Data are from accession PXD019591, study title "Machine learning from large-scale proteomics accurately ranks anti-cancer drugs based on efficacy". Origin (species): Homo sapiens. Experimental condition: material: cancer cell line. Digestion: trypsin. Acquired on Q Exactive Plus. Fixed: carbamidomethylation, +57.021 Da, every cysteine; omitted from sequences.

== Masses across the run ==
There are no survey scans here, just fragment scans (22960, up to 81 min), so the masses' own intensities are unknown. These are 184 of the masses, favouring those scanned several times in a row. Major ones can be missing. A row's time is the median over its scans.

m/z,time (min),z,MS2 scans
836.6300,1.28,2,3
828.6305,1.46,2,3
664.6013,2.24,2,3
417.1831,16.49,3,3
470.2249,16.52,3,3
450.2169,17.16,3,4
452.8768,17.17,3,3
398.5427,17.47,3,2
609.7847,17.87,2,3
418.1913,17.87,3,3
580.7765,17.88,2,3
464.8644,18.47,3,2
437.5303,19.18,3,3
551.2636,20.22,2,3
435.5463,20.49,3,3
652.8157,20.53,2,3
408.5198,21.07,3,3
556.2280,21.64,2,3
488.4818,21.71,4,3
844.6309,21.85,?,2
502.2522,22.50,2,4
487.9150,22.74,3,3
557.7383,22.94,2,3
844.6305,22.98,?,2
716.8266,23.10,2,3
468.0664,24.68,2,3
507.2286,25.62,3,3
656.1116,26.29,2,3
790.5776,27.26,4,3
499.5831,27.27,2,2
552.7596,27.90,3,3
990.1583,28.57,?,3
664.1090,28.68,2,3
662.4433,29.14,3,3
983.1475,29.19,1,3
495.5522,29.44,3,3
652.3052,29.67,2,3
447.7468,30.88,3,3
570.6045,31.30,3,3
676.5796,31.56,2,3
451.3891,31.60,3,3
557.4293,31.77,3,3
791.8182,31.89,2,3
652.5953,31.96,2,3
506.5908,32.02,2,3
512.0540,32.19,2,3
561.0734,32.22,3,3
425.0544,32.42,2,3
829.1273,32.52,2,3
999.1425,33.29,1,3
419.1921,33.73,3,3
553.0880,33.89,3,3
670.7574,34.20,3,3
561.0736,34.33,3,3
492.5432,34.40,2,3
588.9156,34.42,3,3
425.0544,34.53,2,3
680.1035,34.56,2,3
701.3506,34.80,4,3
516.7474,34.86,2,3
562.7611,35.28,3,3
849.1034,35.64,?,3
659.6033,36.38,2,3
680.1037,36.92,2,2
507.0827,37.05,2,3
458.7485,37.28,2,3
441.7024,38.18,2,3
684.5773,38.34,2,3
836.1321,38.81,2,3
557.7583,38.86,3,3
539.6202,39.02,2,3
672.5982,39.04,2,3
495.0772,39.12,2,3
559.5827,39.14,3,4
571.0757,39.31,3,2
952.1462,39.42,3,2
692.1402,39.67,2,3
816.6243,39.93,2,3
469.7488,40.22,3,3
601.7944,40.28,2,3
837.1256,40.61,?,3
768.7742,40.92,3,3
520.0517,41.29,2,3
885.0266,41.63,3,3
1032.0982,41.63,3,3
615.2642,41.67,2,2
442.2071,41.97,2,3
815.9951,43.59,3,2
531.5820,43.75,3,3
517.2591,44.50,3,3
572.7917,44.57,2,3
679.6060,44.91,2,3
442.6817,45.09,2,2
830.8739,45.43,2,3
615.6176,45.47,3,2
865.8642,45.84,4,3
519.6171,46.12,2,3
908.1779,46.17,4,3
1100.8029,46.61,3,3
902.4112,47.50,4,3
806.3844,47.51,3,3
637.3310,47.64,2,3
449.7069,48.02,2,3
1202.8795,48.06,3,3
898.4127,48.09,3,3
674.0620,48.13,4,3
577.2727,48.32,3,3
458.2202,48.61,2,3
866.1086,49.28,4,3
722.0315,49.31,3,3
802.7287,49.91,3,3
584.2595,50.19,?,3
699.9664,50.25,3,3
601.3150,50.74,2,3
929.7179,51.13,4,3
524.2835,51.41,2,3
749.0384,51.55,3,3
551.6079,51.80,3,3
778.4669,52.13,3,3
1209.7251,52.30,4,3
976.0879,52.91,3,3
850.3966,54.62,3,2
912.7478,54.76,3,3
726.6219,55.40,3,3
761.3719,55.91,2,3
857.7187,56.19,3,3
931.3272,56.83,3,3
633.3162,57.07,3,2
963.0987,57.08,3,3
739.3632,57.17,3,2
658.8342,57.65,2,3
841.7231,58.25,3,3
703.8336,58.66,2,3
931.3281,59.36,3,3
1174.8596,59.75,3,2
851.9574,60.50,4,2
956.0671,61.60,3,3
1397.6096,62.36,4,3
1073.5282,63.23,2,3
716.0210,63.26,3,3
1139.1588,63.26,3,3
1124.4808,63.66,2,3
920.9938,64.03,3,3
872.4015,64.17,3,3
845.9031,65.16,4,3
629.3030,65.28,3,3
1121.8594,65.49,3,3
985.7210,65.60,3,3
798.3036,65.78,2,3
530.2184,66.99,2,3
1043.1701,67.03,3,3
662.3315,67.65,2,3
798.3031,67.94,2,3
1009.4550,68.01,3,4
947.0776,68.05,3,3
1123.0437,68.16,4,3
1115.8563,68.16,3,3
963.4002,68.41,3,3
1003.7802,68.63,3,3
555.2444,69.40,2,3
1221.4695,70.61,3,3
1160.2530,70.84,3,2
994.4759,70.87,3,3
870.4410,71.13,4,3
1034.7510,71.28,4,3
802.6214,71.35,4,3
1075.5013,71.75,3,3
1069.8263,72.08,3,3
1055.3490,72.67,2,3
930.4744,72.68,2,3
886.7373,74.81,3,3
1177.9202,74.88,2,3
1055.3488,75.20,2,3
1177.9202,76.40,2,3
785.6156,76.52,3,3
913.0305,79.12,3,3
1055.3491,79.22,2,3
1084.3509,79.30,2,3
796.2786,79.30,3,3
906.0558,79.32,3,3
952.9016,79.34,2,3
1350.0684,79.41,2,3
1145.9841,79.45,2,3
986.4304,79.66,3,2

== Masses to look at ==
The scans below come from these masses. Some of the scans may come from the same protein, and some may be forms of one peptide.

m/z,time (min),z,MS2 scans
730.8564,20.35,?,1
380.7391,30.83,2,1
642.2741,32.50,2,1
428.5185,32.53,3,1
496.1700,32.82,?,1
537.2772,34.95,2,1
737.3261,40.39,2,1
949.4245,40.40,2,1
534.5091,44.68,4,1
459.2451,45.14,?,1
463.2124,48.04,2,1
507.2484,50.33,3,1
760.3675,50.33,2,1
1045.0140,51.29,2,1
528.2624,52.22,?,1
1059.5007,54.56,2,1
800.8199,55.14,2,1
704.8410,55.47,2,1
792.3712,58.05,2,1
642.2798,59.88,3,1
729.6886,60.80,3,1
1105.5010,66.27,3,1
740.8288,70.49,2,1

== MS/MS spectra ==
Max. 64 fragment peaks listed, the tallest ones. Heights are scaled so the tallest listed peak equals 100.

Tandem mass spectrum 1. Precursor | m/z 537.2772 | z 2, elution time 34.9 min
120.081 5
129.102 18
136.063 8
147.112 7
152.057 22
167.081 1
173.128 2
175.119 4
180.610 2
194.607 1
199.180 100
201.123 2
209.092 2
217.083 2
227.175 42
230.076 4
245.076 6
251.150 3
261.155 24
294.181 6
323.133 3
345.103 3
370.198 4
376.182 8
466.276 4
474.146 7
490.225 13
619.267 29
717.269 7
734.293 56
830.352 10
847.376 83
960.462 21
Annotation: 147.112 is y1; 261.155 is y2; 376.182 is y3; 490.225 is y4; 619.267 is y5; 734.293 is y6; 847.376 is y7; 960.462 is y8; 227.175 is b2; 129.102 is y1-H2O; 717.269 is y6-NH3; 830.352 is y7-NH3; 199.180 is a2; 217.083 is int(DE-CO); 230.076 is int(ND); 245.076 is int(DE); 474.146 is int(DEND)
Proposed peptide: ILIDENDNK - 0.99
Protein: Isopentenyl-diphosphate Delta-isomerase 1 (IDI1, Q13907)

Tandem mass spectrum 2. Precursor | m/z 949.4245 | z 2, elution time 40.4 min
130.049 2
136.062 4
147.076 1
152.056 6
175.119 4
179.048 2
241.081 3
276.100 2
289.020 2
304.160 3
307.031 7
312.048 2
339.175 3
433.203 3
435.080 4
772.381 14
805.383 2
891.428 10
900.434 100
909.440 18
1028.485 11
Annotation: 175.119 is y1; 304.160 is y2; 433.203 is y3; 772.381 is y6; 339.175 is b3; 805.383 is b8; 1028.485 is b11-H3PO4; 900.434 is p-H3PO4++
Proposed peptide: (-17.03)-QARPGPQSPGS(+79.97)PLEEER - 0.85
Protein: Putative neutrophil cytosol factor 1B (NCF1B, A6NI72) (or a close relative)

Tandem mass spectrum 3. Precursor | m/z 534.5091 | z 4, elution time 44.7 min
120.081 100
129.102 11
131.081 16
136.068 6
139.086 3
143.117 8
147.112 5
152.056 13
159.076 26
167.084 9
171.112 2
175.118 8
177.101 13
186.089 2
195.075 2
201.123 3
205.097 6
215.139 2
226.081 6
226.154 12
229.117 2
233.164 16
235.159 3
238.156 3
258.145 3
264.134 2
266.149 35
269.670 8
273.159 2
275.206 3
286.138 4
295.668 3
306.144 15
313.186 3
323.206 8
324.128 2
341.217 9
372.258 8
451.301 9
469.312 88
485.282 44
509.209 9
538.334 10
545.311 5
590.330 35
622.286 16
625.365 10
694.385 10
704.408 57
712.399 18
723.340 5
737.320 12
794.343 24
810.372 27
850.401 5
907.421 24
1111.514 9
Annotation: 147.112 is y1; 275.206 is y2; 372.258 is y3; 469.312 is y4; 235.159 is y4++; 723.340 is y6; 810.372 is y7; 159.076 is b2; 306.144 is b3; 129.102 is y1-H2O; 451.301 is y4-H2O; 538.334 is y5-H3PO4; 269.670 is y5-H3PO4++; 625.365 is y6-H3PO4; 313.186 is y6-H3PO4++; 712.399 is y7-H3PO4; 131.081 is a2; 143.117 is int(LG-CO); 171.112 is int(LG); 177.101 is int(GF-CO); 201.123 is int(LS); 205.097 is int(GF); 226.154 is int(PK); 229.117 is int(LD); 258.145 is int(GLS); 286.138 is int(LDG); 323.206 is int(PPK); 324.128 is int(GEH); 120.081 is imm. F
Proposed peptide: TGFLGEHGQLDGLSSS(+79.97)PPKK - 0.90
Protein: UBX domain-containing protein 7 (UBXN7, O94888)

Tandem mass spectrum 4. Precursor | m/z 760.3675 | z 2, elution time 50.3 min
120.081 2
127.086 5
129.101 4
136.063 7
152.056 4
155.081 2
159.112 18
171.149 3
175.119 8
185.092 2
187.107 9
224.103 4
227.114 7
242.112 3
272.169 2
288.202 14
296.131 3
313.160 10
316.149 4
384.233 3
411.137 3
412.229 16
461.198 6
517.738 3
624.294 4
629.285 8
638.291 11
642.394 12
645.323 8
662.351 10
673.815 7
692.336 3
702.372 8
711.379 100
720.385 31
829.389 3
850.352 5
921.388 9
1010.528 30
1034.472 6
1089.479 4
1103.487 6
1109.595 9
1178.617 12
Annotation: 175.119 is y1; 288.202 is y2; 1010.528 is y8; 1109.595 is y9; 411.137 is b3; 1103.487 is b9; 1178.617 is y10-H3PO4; 227.114 is b2-NH3; 313.160 is b3-H3PO4; 412.229 is b4-H3PO4; 711.379 is p-H3PO4++; 159.112 is int(VS-CO); 187.107 is int(VS); 120.081 is imm. F
Proposed peptide: SRS(+79.97)VPVSFYEIR - 0.95; or S(+79.97)RSVPVSFYEIR - 0.05
Protein: Rho guanine nucleotide exchange factor 18 (ARHGEF18, Q6ZSZ5)

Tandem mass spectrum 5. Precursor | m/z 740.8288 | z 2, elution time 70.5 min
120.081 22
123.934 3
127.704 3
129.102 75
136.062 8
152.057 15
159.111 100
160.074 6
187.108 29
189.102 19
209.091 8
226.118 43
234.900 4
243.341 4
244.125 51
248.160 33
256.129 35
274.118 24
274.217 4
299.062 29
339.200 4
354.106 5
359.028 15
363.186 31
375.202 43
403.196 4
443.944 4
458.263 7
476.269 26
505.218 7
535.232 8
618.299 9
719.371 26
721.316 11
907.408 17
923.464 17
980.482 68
Annotation: 248.160 is y2; 363.186 is y3; 476.269 is y4; 719.371 is y6; 923.464 is y8; 980.482 is y9; 187.108 is b2; 354.106 is b3; 458.263 is y4-H2O; 256.129 is b3-H3PO4; 403.196 is b4-H3PO4; 907.408 is b9-H3PO4; 159.111 is a2; 120.081 is imm. F
Proposed peptide: SVS(+79.97)FGGFGWIDKT - 0.90; or S(+79.97)VSFGGFGWIDKT - 0.10
Protein: Rap1 GTPase-activating protein 2 (RAP1GAP2, Q684P5)

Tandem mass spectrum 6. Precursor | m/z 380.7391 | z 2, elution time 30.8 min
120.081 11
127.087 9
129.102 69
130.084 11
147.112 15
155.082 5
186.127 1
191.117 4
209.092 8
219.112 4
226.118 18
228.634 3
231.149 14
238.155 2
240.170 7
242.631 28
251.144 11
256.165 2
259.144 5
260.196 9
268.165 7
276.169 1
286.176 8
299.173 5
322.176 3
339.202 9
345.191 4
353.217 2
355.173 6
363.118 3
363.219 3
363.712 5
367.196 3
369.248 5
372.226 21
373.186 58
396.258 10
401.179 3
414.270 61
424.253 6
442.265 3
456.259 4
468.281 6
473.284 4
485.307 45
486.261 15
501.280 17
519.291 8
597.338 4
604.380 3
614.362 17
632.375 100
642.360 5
Annotation: 147.112 is y1; 414.270 is y4; 485.307 is y5; 632.375 is y6; 276.169 is b2; 614.362 is b6; 129.102 is y1-H2O; 130.084 is y1-NH3; 396.258 is y4-H2O; 468.281 is y5-NH3; 259.144 is b2-NH3; 597.338 is b6-NH3; 299.173 is b6-NH3++; 372.226 is p-NH3++; 127.087 is int(PG-CO); 155.082 is int(PG); 191.117 is int(FA-CO); 219.112 is int(FA); 268.165 is int(LPG); 339.202 is int(ALPG); 120.081 is imm. F
Proposed peptide: KFALPGK - 0.90
Protein: C-myc promoter-binding protein (DENND4A, Q7Z401)

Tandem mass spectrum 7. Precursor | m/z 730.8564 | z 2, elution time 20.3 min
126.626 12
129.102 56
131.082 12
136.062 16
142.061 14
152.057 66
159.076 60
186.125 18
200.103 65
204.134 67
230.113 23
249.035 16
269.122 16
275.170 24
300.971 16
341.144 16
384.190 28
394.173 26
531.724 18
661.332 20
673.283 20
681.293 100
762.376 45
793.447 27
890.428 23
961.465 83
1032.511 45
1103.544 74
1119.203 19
Annotation: 204.134 is y2; 275.170 is y3; 661.332 is y7; 762.376 is y8; 890.428 is y9; 961.465 is y10; 1032.511 is y11; 1103.544 is y12; 159.076 is b2; 230.113 is b3; 129.102 is y1-H2O; 186.125 is y2-H2O; 341.144 is b4-NH3; 131.082 is a2; 200.103 is int(AQ)
Proposed peptide: SAAQAAAQTNSNAAGK - 0.99
Protein: SERPINE1 mRNA-binding protein 1 (SERBP1, Q8NC51)

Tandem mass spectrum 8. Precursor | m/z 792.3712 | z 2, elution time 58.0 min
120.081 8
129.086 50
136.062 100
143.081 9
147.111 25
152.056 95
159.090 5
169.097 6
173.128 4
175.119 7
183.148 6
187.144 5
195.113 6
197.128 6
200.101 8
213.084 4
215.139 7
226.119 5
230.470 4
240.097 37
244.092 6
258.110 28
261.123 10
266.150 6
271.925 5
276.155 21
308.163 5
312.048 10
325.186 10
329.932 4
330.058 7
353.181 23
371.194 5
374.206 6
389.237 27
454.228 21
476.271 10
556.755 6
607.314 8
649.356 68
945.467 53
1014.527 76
Annotation: 147.111 is y1; 276.155 is y2; 389.237 is y3; 476.271 is y4; 607.314 is y5; 556.755 is y9++; 258.110 is b2; 371.194 is b3; 1014.527 is y9-H3PO4; 240.097 is b2-H2O; 353.181 is b3-H2O; 454.228 is b4-H2O
Proposed peptide: EQLTPS(+79.97)QIMSLEK - 0.90; or EQLT(+79.97)PSQIMSLEK - 0.05
Protein: Transcription factor A, mitochondrial (TFAM, Q00059)

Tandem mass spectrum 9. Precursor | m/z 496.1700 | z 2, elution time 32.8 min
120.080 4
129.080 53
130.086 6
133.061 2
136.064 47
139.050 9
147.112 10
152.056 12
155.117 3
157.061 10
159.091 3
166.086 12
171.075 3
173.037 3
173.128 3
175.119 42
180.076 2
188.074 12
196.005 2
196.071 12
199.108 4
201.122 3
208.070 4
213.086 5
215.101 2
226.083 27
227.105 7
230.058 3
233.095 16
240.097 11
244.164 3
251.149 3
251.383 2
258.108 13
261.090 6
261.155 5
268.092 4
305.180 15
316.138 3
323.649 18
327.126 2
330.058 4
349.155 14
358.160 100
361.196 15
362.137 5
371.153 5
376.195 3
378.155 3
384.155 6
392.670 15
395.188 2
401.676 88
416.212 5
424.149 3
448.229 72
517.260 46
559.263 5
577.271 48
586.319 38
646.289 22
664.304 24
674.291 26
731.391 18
Annotation: 175.119 is y1; 361.196 is y2; 448.229 is y3; 577.271 is y4; 664.304 is y5; 559.263 is y4-H2O; 646.289 is y5-H2O; 323.649 is y5-H2O++; 230.058 is b2-H3PO4; 159.091 is imm. W
Proposed peptide: S(+79.97)CSESWR - 0.98
Protein: Rho guanine nucleotide exchange factor 18 (ARHGEF18, Q6ZSZ5)

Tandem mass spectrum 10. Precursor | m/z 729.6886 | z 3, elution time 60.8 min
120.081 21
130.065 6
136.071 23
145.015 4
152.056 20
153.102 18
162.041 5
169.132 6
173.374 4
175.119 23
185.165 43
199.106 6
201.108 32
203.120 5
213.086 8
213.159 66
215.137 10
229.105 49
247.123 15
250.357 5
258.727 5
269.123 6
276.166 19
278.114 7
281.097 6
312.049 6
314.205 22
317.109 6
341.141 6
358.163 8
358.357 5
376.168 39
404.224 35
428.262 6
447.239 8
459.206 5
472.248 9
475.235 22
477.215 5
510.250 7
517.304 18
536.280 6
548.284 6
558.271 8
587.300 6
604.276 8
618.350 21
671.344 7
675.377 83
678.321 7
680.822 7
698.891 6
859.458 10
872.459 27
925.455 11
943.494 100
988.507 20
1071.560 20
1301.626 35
Annotation: 175.119 is y1; 276.166 is y2; 404.224 is y3; 517.304 is y4; 618.350 is y5; 675.377 is y6; 213.159 is b2; 314.205 is b3; 872.459 is y8-H3PO4; 943.494 is y9-H3PO4; 472.248 is y9-H3PO4++; 1071.560 is y10-H3PO4; 536.280 is y10-H3PO4++; 185.165 is a2; 199.106 is int(TP); 215.137 is int(LT); 376.168 is int(PMF); 475.235 is int(PMFV); 477.215 is int(TPMF); 604.276 is int(PMFVE); 120.081 is imm. F
Proposed peptide: VLTPMFVETQAS(+79.97)QGTLQTR - 0.99
Protein: DNA-dependent protein kinase catalytic subunit (PRKDC, P78527)

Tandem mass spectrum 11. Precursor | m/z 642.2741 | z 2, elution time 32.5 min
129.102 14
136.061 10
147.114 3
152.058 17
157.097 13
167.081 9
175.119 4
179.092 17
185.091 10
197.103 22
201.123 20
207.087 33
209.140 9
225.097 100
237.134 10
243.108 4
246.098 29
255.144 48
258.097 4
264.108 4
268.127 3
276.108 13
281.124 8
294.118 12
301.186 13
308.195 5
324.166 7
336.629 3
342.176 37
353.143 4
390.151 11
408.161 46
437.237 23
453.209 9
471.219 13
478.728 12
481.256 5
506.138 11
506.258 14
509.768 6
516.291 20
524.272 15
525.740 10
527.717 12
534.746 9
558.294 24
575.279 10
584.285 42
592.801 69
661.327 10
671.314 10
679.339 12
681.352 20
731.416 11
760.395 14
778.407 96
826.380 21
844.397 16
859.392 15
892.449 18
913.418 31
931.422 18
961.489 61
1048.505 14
Annotation: 255.144 is y2; 342.176 is y3; 471.219 is y4; 681.352 is y6; 778.407 is y7; 892.449 is y8; 225.097 is b2; 506.138 is b4; 237.134 is y2-H2O; 324.166 is y3-H2O; 453.209 is y4-H2O; 760.395 is y7-H2O; 1048.505 is y10-H3PO4; 207.087 is b2-H2O; 294.118 is b3-H3PO4; 408.161 is b4-H3PO4; 844.397 is b8-H3PO4; 931.422 is b9-H3PO4; 534.746 is b10-H3PO4++; 197.103 is a2; 308.195 is int(PPL); 437.237 is int(PPLE); 524.272 is int(PPLES); 661.327 is int(PPLESH)
Proposed peptide: HSS(+79.97)NPPLESHV - 0.90; or HS(+79.97)SNPPLESHV - 0.05
Protein: La-related protein 1 (LARP1, Q6PKG0)

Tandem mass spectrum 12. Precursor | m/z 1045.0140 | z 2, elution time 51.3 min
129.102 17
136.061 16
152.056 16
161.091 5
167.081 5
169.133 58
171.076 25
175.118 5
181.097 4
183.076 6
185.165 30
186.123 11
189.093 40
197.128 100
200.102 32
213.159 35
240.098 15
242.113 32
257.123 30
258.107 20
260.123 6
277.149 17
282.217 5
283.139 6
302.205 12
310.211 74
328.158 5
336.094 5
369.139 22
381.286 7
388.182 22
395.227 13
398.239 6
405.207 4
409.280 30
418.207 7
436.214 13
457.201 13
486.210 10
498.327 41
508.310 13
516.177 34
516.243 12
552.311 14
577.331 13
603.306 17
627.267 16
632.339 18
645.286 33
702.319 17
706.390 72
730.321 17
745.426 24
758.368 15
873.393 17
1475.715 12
Annotation: 302.205 is y3; 498.327 is y5; 260.123 is b3; 388.182 is b4; 516.243 is b5; 645.286 is b6; 758.368 is b7; 873.393 is b8; 171.076 is b2-H2O; 242.113 is b3-H2O; 627.267 is b6-H2O; 161.091 is a2; 310.211 is int(PVI); 328.158 is int(AQQ); 336.094 is int(PAS(+79.97)); 395.227 is int(PTPV); 409.280 is int(PVIV); 457.201 is int(AQQE); 508.310 is int(PTPVI)
Proposed peptide: STAQQELDGKPAS(+79.97)PTPVIVA - 0.85
Protein: Coatomer subunit beta' (COPB2, P35606)

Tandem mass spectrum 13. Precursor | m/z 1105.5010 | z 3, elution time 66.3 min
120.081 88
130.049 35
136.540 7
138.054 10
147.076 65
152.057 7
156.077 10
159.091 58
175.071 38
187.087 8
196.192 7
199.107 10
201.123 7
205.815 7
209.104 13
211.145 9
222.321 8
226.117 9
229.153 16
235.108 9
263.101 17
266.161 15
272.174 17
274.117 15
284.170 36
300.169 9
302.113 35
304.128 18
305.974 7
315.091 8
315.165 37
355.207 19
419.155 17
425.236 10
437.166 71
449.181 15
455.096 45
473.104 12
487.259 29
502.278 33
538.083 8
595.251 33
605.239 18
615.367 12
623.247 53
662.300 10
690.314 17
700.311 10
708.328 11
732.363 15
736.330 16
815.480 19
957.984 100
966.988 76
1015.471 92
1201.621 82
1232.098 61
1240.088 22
Annotation: 284.170 is y2; 355.207 is y3; 502.278 is y4; 615.367 is y5; 815.480 is y7; 1201.621 is y11; 175.071 is b2; 437.166 is b4; 623.247 is b5; 736.330 is b6; 266.161 is y2-H2O; 966.988 is y18-H3PO4++; 304.128 is b3-H2O; 419.155 is b4-H2O; 605.239 is b5-H2O; 147.076 is a2; 595.251 is a5; 201.123 is int(SL); 209.104 is int(AH); 211.145 is int(PL); 235.108 is int(SF); 263.101 is int(FD); 272.174 is int(WL-CO); 274.117 is int(DW-CO); 300.169 is int(WL); 302.113 is int(DW); 449.181 is int(FDW); 120.081 is imm. F; 159.091 is imm. W
Proposed peptide: SSFDWLTGSSTDPLVDHTS(+79.97)PSSDSLLFAHK - 0.80; or SSFDWLTGSSTDPLVDHT(+79.97)SPSSDSLLFAHK - 0.05
Protein: DNA-dependent protein kinase catalytic subunit (PRKDC, P78527)

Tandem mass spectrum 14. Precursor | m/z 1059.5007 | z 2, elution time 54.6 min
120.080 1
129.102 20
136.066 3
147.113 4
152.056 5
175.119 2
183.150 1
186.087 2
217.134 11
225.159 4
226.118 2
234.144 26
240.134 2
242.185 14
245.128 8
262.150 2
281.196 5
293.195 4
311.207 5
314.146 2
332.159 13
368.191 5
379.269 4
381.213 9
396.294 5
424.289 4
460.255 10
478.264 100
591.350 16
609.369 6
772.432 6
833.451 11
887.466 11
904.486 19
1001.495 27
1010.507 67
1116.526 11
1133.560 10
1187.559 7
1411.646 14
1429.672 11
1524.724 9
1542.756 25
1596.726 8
Annotation: 147.113 is y1; 234.144 is y2; 381.213 is y3; 478.264 is y4; 591.350 is y5; 833.451 is y8; 904.486 is y9; 1133.560 is y11; 1411.646 is y13; 1596.726 is y15; 242.185 is b2; 129.102 is y1-H2O; 460.255 is y4-H2O; 225.159 is b2-NH3; 311.207 is b3-H3PO4; 424.289 is b4-H3PO4; 609.369 is b6-H3PO4; 772.432 is b7-H3PO4; 887.466 is b8-H3PO4; 1001.495 is b9-H3PO4; 1116.526 is b10-H3PO4; 1187.559 is b11-H3PO4; 1429.672 is b14-H3PO4; 1542.756 is b15-H3PO4; 1010.507 is p-H3PO4++; 186.087 is int(GQ); 217.134 is int(PF-CO); 245.128 is int(PF); 314.146 is int(AGGQ); 332.159 is int(PFS); 120.080 is imm. F
Proposed peptide: KLS(+79.97)LGQYDNDAGGQLPFSK - 0.99
Protein: Tensin-3 (TNS3, Q68CZ2)

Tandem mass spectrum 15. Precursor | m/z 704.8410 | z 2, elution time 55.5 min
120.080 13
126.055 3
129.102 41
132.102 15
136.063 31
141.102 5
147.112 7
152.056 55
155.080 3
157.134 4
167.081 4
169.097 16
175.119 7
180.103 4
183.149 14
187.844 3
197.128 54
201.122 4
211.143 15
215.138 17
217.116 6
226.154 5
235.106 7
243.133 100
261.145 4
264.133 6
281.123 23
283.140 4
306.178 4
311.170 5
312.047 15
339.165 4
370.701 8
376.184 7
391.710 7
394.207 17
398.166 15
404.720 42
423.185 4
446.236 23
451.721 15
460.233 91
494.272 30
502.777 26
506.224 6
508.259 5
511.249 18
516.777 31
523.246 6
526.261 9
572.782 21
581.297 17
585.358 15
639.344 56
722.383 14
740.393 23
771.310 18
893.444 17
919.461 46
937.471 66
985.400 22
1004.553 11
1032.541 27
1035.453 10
Annotation: 132.102 is y1; 261.145 is y2; 226.154 is b2; 526.261 is b5; 639.344 is b6; 740.393 is b7; 370.701 is b7++; 1035.453 is b9; 243.133 is y2-H2O; 394.207 is b4-NH3; 311.170 is b6-H2O++; 722.383 is b7-H2O; 937.471 is b9-H3PO4; 283.140 is int(PAN); 398.166 is int(PAND); 511.249 is int(PANDI)
Proposed peptide: KPANDITS(+79.97)QLEI - 0.99
Protein: SERPINE1 mRNA-binding protein 1 (SERBP1, Q8NC51) (or a close relative)

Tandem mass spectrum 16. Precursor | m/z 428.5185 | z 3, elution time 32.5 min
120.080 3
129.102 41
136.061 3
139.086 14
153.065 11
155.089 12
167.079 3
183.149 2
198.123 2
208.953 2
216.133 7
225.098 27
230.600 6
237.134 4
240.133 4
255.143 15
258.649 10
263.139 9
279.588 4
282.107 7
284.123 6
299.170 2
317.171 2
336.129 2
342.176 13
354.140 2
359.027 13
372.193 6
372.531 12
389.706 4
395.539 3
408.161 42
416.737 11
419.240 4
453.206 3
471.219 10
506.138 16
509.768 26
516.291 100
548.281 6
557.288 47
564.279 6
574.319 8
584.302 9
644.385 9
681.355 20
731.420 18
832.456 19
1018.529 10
The same neutral mass as scan 11, at another charge and at about the same time. Recurring here: that scan's b2, b4, y2, y3, y4 and y6.
Annotation: 255.143 is y2; 342.176 is y3; 471.219 is y4; 584.302 is y5; 681.355 is y6; 389.706 is y7++; 225.098 is b2; 506.138 is b4; 237.134 is y2-H2O; 453.206 is y4-H2O; 408.161 is b4-H3PO4; 336.129 is int(ESH-H2O); 354.140 is int(ESH); 564.279 is int(PLESH)
Proposed peptide: HSS(+79.97)NPPLESHV - 0.95
Protein: La-related protein 1 (LARP1, Q6PKG0)

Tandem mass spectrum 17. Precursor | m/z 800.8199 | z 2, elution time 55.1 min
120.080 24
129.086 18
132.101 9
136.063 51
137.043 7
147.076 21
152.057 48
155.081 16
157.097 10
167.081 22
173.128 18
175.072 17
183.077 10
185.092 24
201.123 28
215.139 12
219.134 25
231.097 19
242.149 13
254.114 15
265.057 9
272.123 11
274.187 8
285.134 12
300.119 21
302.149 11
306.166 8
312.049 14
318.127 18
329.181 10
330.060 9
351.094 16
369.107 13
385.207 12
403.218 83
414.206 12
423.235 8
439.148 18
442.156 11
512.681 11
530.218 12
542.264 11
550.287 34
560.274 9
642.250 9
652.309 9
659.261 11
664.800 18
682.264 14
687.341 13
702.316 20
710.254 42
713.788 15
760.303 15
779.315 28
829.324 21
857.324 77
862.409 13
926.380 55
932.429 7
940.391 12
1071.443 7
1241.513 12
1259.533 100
Annotation: 132.101 is y1; 219.134 is y2; 306.166 is y3; 403.218 is y4; 550.287 is y5; 687.341 is y6; 932.429 is y8; 713.788 is y12++; 175.072 is b2; 272.123 is b3; 201.123 is y2-H2O; 385.207 is y4-H2O; 664.800 is y12-H3PO4++; 254.114 is b3-H2O; 147.076 is a2; 530.218 is int(NMHF); 120.080 is imm. F
Proposed peptide: SSPS(+79.97)TENMHFPSSI - 0.55; or SSPST(+79.97)ENMHFPSSI - 0.40
Protein: C-myc promoter-binding protein (DENND4A, Q7Z401)

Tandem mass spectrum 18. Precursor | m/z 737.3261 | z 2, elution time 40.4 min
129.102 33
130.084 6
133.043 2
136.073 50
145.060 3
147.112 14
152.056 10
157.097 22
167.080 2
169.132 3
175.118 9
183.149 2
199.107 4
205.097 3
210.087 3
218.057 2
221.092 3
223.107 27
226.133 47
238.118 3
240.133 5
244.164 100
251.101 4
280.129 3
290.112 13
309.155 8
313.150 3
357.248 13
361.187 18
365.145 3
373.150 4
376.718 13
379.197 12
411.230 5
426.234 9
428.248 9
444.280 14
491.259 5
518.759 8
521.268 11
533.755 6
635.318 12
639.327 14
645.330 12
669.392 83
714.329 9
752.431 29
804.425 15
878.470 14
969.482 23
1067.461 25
Annotation: 147.112 is y1; 244.164 is y2; 357.248 is y3; 444.280 is y4; 669.392 is y6; 1067.461 is y9; 157.097 is b2; 752.431 is y7-H3PO4; 376.718 is y7-H3PO4++; 969.482 is y9-H3PO4; 129.102 is a2; 145.060 is int(GS); 218.057 is int(GC); 221.092 is int(YG); 223.107 is int(SY-CO); 251.101 is int(SY); 313.150 is int(PQS); 365.145 is int(GSYG); 426.234 is int(PQSL); 133.043 is imm. C(cam); 136.073 is imm. Y
Proposed peptide: VGSYGCT(+79.97)PQSLPK - 0.99
Protein: La-related protein 1 (LARP1, Q6PKG0)

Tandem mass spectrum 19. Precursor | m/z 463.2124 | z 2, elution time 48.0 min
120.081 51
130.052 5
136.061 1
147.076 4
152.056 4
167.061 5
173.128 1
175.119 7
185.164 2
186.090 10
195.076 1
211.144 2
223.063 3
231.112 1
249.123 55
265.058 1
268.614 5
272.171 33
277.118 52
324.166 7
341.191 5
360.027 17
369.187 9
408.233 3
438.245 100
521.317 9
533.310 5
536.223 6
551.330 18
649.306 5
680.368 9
Annotation: 175.119 is y1; 272.171 is y2; 536.223 is y4; 268.614 is y4++; 649.306 is y5; 277.118 is b2; 438.245 is y4-H3PO4; 551.330 is y5-H3PO4; 249.123 is a2; 265.058 is int(S(+79.97)P); 120.081 is imm. F
Proposed peptide: EFLS(+79.97)PPR - 0.90
Protein: Lamina-associated polypeptide 2, isoform alpha (TMPO, P42166)

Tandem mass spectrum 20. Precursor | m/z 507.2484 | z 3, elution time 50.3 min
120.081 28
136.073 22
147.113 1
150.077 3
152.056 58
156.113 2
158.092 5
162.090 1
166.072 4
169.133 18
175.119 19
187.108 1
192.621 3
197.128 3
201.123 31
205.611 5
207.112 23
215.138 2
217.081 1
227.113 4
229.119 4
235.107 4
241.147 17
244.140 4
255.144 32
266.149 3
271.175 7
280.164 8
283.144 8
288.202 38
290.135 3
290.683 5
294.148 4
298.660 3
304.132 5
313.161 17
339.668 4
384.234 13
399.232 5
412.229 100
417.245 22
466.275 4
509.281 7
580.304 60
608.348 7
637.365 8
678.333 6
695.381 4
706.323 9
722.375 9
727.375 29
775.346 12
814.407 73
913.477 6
Annotation: 175.119 is y1; 288.202 is y2; 417.245 is y3; 580.304 is y4; 727.375 is y5; 814.407 is y6; 913.477 is y7; 244.140 is b2; 304.132 is b5++; 706.323 is b6; 158.092 is y1-NH3; 271.175 is y2-NH3; 399.232 is y3-H2O; 227.113 is b2-NH3; 313.161 is b3-H3PO4; 412.229 is b4-H3PO4; 509.281 is b5-H3PO4; 255.144 is b5-H3PO4++; 608.348 is b6-H3PO4; 695.381 is b7-H3PO4; 775.346 is b7-H2O; 678.333 is a6; 169.133 is int(VP-CO); 187.108 is int(VS); 197.128 is int(VP); 207.112 is int(SF-CO); 235.107 is int(SF); 120.081 is imm. F; 136.073 is imm. Y
Proposed peptide: SRS(+79.97)VPVSFYEIR - 0.98
Protein: Rho guanine nucleotide exchange factor 18 (ARHGEF18, Q6ZSZ5)

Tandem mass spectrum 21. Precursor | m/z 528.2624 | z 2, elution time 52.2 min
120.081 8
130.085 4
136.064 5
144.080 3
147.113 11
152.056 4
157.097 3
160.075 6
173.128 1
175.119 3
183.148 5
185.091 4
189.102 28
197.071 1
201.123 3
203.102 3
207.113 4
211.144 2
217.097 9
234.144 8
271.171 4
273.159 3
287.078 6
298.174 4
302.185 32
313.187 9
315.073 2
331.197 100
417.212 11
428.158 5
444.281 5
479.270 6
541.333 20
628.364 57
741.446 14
Annotation: 147.113 is y1; 234.144 is y2; 331.197 is y3; 444.281 is y4; 541.333 is y5; 271.171 is y5++; 628.364 is y6; 741.446 is y7; 315.073 is b2; 428.158 is b3; 130.085 is y1-NH3; 313.187 is y3-H2O; 217.097 is b2-H3PO4; 417.212 is b4-H3PO4; 287.078 is a2; 479.270 is p-H3PO4++; 157.097 is int(SP-CO); 173.128 is int(IS-CO); 183.148 is int(PI-CO); 185.091 is int(SP); 201.123 is int(IS); 211.144 is int(PI); 298.174 is int(ISP); 120.081 is imm. F
Proposed peptide: S(+79.97)FISPIPSK - 0.99
Protein: Transcription factor 20 (TCF20, Q9UGU0)

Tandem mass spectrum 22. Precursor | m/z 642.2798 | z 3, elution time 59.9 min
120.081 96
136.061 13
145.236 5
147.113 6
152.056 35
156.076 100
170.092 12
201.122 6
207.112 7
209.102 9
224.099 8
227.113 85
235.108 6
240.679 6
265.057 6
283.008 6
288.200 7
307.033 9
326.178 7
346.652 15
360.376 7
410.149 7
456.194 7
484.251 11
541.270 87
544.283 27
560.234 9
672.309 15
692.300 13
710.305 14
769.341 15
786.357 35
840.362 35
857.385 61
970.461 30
Annotation: 156.076 is y1; 227.113 is y2; 326.178 is y3; 484.251 is y5; 541.270 is y6; 672.309 is y7; 786.357 is y8; 857.385 is y9; 970.461 is y10; 265.057 is b2; 209.102 is y2-H2O; 769.341 is y8-NH3; 840.362 is y9-NH3; 710.305 is b8-H3PO4; 201.122 is int(TV); 207.112 is int(SF-CO); 235.108 is int(SF); 120.081 is imm. F
Proposed peptide: S(+79.97)PTGPSNSFLANMGGTVAH - 0.85; or SPTGPS(+79.97)NSFLANMGGTVAH - 0.05
Protein: Splicing factor 45 (RBM17, Q96I25)

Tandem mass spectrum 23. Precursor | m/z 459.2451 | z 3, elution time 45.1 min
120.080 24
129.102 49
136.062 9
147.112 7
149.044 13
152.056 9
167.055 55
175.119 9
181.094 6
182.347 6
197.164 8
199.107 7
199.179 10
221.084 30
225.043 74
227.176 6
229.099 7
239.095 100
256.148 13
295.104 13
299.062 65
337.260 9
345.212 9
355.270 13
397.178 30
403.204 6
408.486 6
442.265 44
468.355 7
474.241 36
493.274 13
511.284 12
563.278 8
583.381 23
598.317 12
Annotation: 147.112 is y1; 345.212 is y3; 442.265 is y4; 397.178 is y7++; 355.270 is b3; 468.355 is b4; 583.381 is b5; 129.102 is y1-H2O; 511.284 is y5-H3PO4; 256.148 is y5-H3PO4++; 598.317 is y6-H3PO4; 337.260 is b3-H2O
Proposed peptide: KLLLDPSS(+79.97)PPTK - 0.95
Protein: Ragulator complex protein LAMTOR1 (LAMTOR1, Q6IAA8)

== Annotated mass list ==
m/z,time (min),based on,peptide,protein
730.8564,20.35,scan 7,SAAQAAAQTNSNAAGK,SERBP1
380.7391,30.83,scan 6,KFALPGK,DENND4A
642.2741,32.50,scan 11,HSS(+79.97)NPPLESHV (site uncertain),LARP1
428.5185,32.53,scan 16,HSS(+79.97)NPPLESHV,LARP1
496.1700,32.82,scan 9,S(+79.97)CSESWR,ARHGEF18
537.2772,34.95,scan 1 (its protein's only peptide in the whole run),ILIDENDNK,IDI1 (rests on one peptide)
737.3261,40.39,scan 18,VGSYGCT(+79.97)PQSLPK,LARP1
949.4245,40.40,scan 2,(-17.03)-QARPGPQSPGS(+79.97)PLEEER,NCF1B (or a close relative)
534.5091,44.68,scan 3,TGFLGEHGQLDGLSSS(+79.97)PPKK,UBXN7
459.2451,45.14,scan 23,KLLLDPSS(+79.97)PPTK,LAMTOR1
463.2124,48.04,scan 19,EFLS(+79.97)PPR,TMPO
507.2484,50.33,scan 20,SRS(+79.97)VPVSFYEIR,ARHGEF18
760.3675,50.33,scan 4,SRS(+79.97)VPVSFYEIR (site uncertain),ARHGEF18
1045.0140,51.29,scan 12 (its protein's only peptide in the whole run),STAQQELDGKPAS(+79.97)PTPVIVA,COPB2 (rests on one peptide)
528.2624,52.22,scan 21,S(+79.97)FISPIPSK,TCF20
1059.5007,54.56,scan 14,KLS(+79.97)LGQYDNDAGGQLPFSK,TNS3
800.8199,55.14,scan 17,SSPS(+79.97)TENMHFPSSI (site uncertain),DENND4A
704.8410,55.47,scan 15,KPANDITS(+79.97)QLEI,SERBP1 (or a close relative)
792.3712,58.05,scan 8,EQLTPS(+79.97)QIMSLEK (site uncertain),TFAM
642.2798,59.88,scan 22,S(+79.97)PTGPSNSFLANMGGTVAH (site uncertain),RBM17
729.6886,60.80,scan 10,VLTPMFVETQAS(+79.97)QGTLQTR,PRKDC
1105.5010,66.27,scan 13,SSFDWLTGSSTDPLVDHTS(+79.97)PSSDSLLFAHK (site uncertain),PRKDC
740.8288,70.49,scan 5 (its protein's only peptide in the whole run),SVS(+79.97)FGGFGWIDKT (site uncertain),RAP1GAP2 (rests on one peptide)

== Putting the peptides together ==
- Scans 4, 9 and 20: 2 peptides of Rho guanine nucleotide exchange factor 18 (ARHGEF18, Q6ZSZ5). These scans cover residues 85-91 and 153-164 of its 1361 residues.
- Scans 6 and 17: 2 peptides of C-myc promoter-binding protein (DENND4A, Q7Z401). These scans cover residues 1417-1423 and 1508-1521 of its 1863 residues.
- Scans 7 and 15: 2 peptides of SERPINE1 mRNA-binding protein 1 (SERBP1, Q8NC51). These scans cover residues 53-68 and 346-357 of its 408 residues. 1 of the peptides could also come from a close relative.
- Scans 10 and 13: 2 peptides of DNA-dependent protein kinase catalytic subunit (PRKDC, P78527). These scans cover residues 2601-2619 and 2654-2683 of its 4128 residues.
- Scans 11, 16 and 18: 2 peptides of La-related protein 1 (LARP1, Q6PKG0). These scans cover residues 822-832 and 859-871 of its 1096 residues.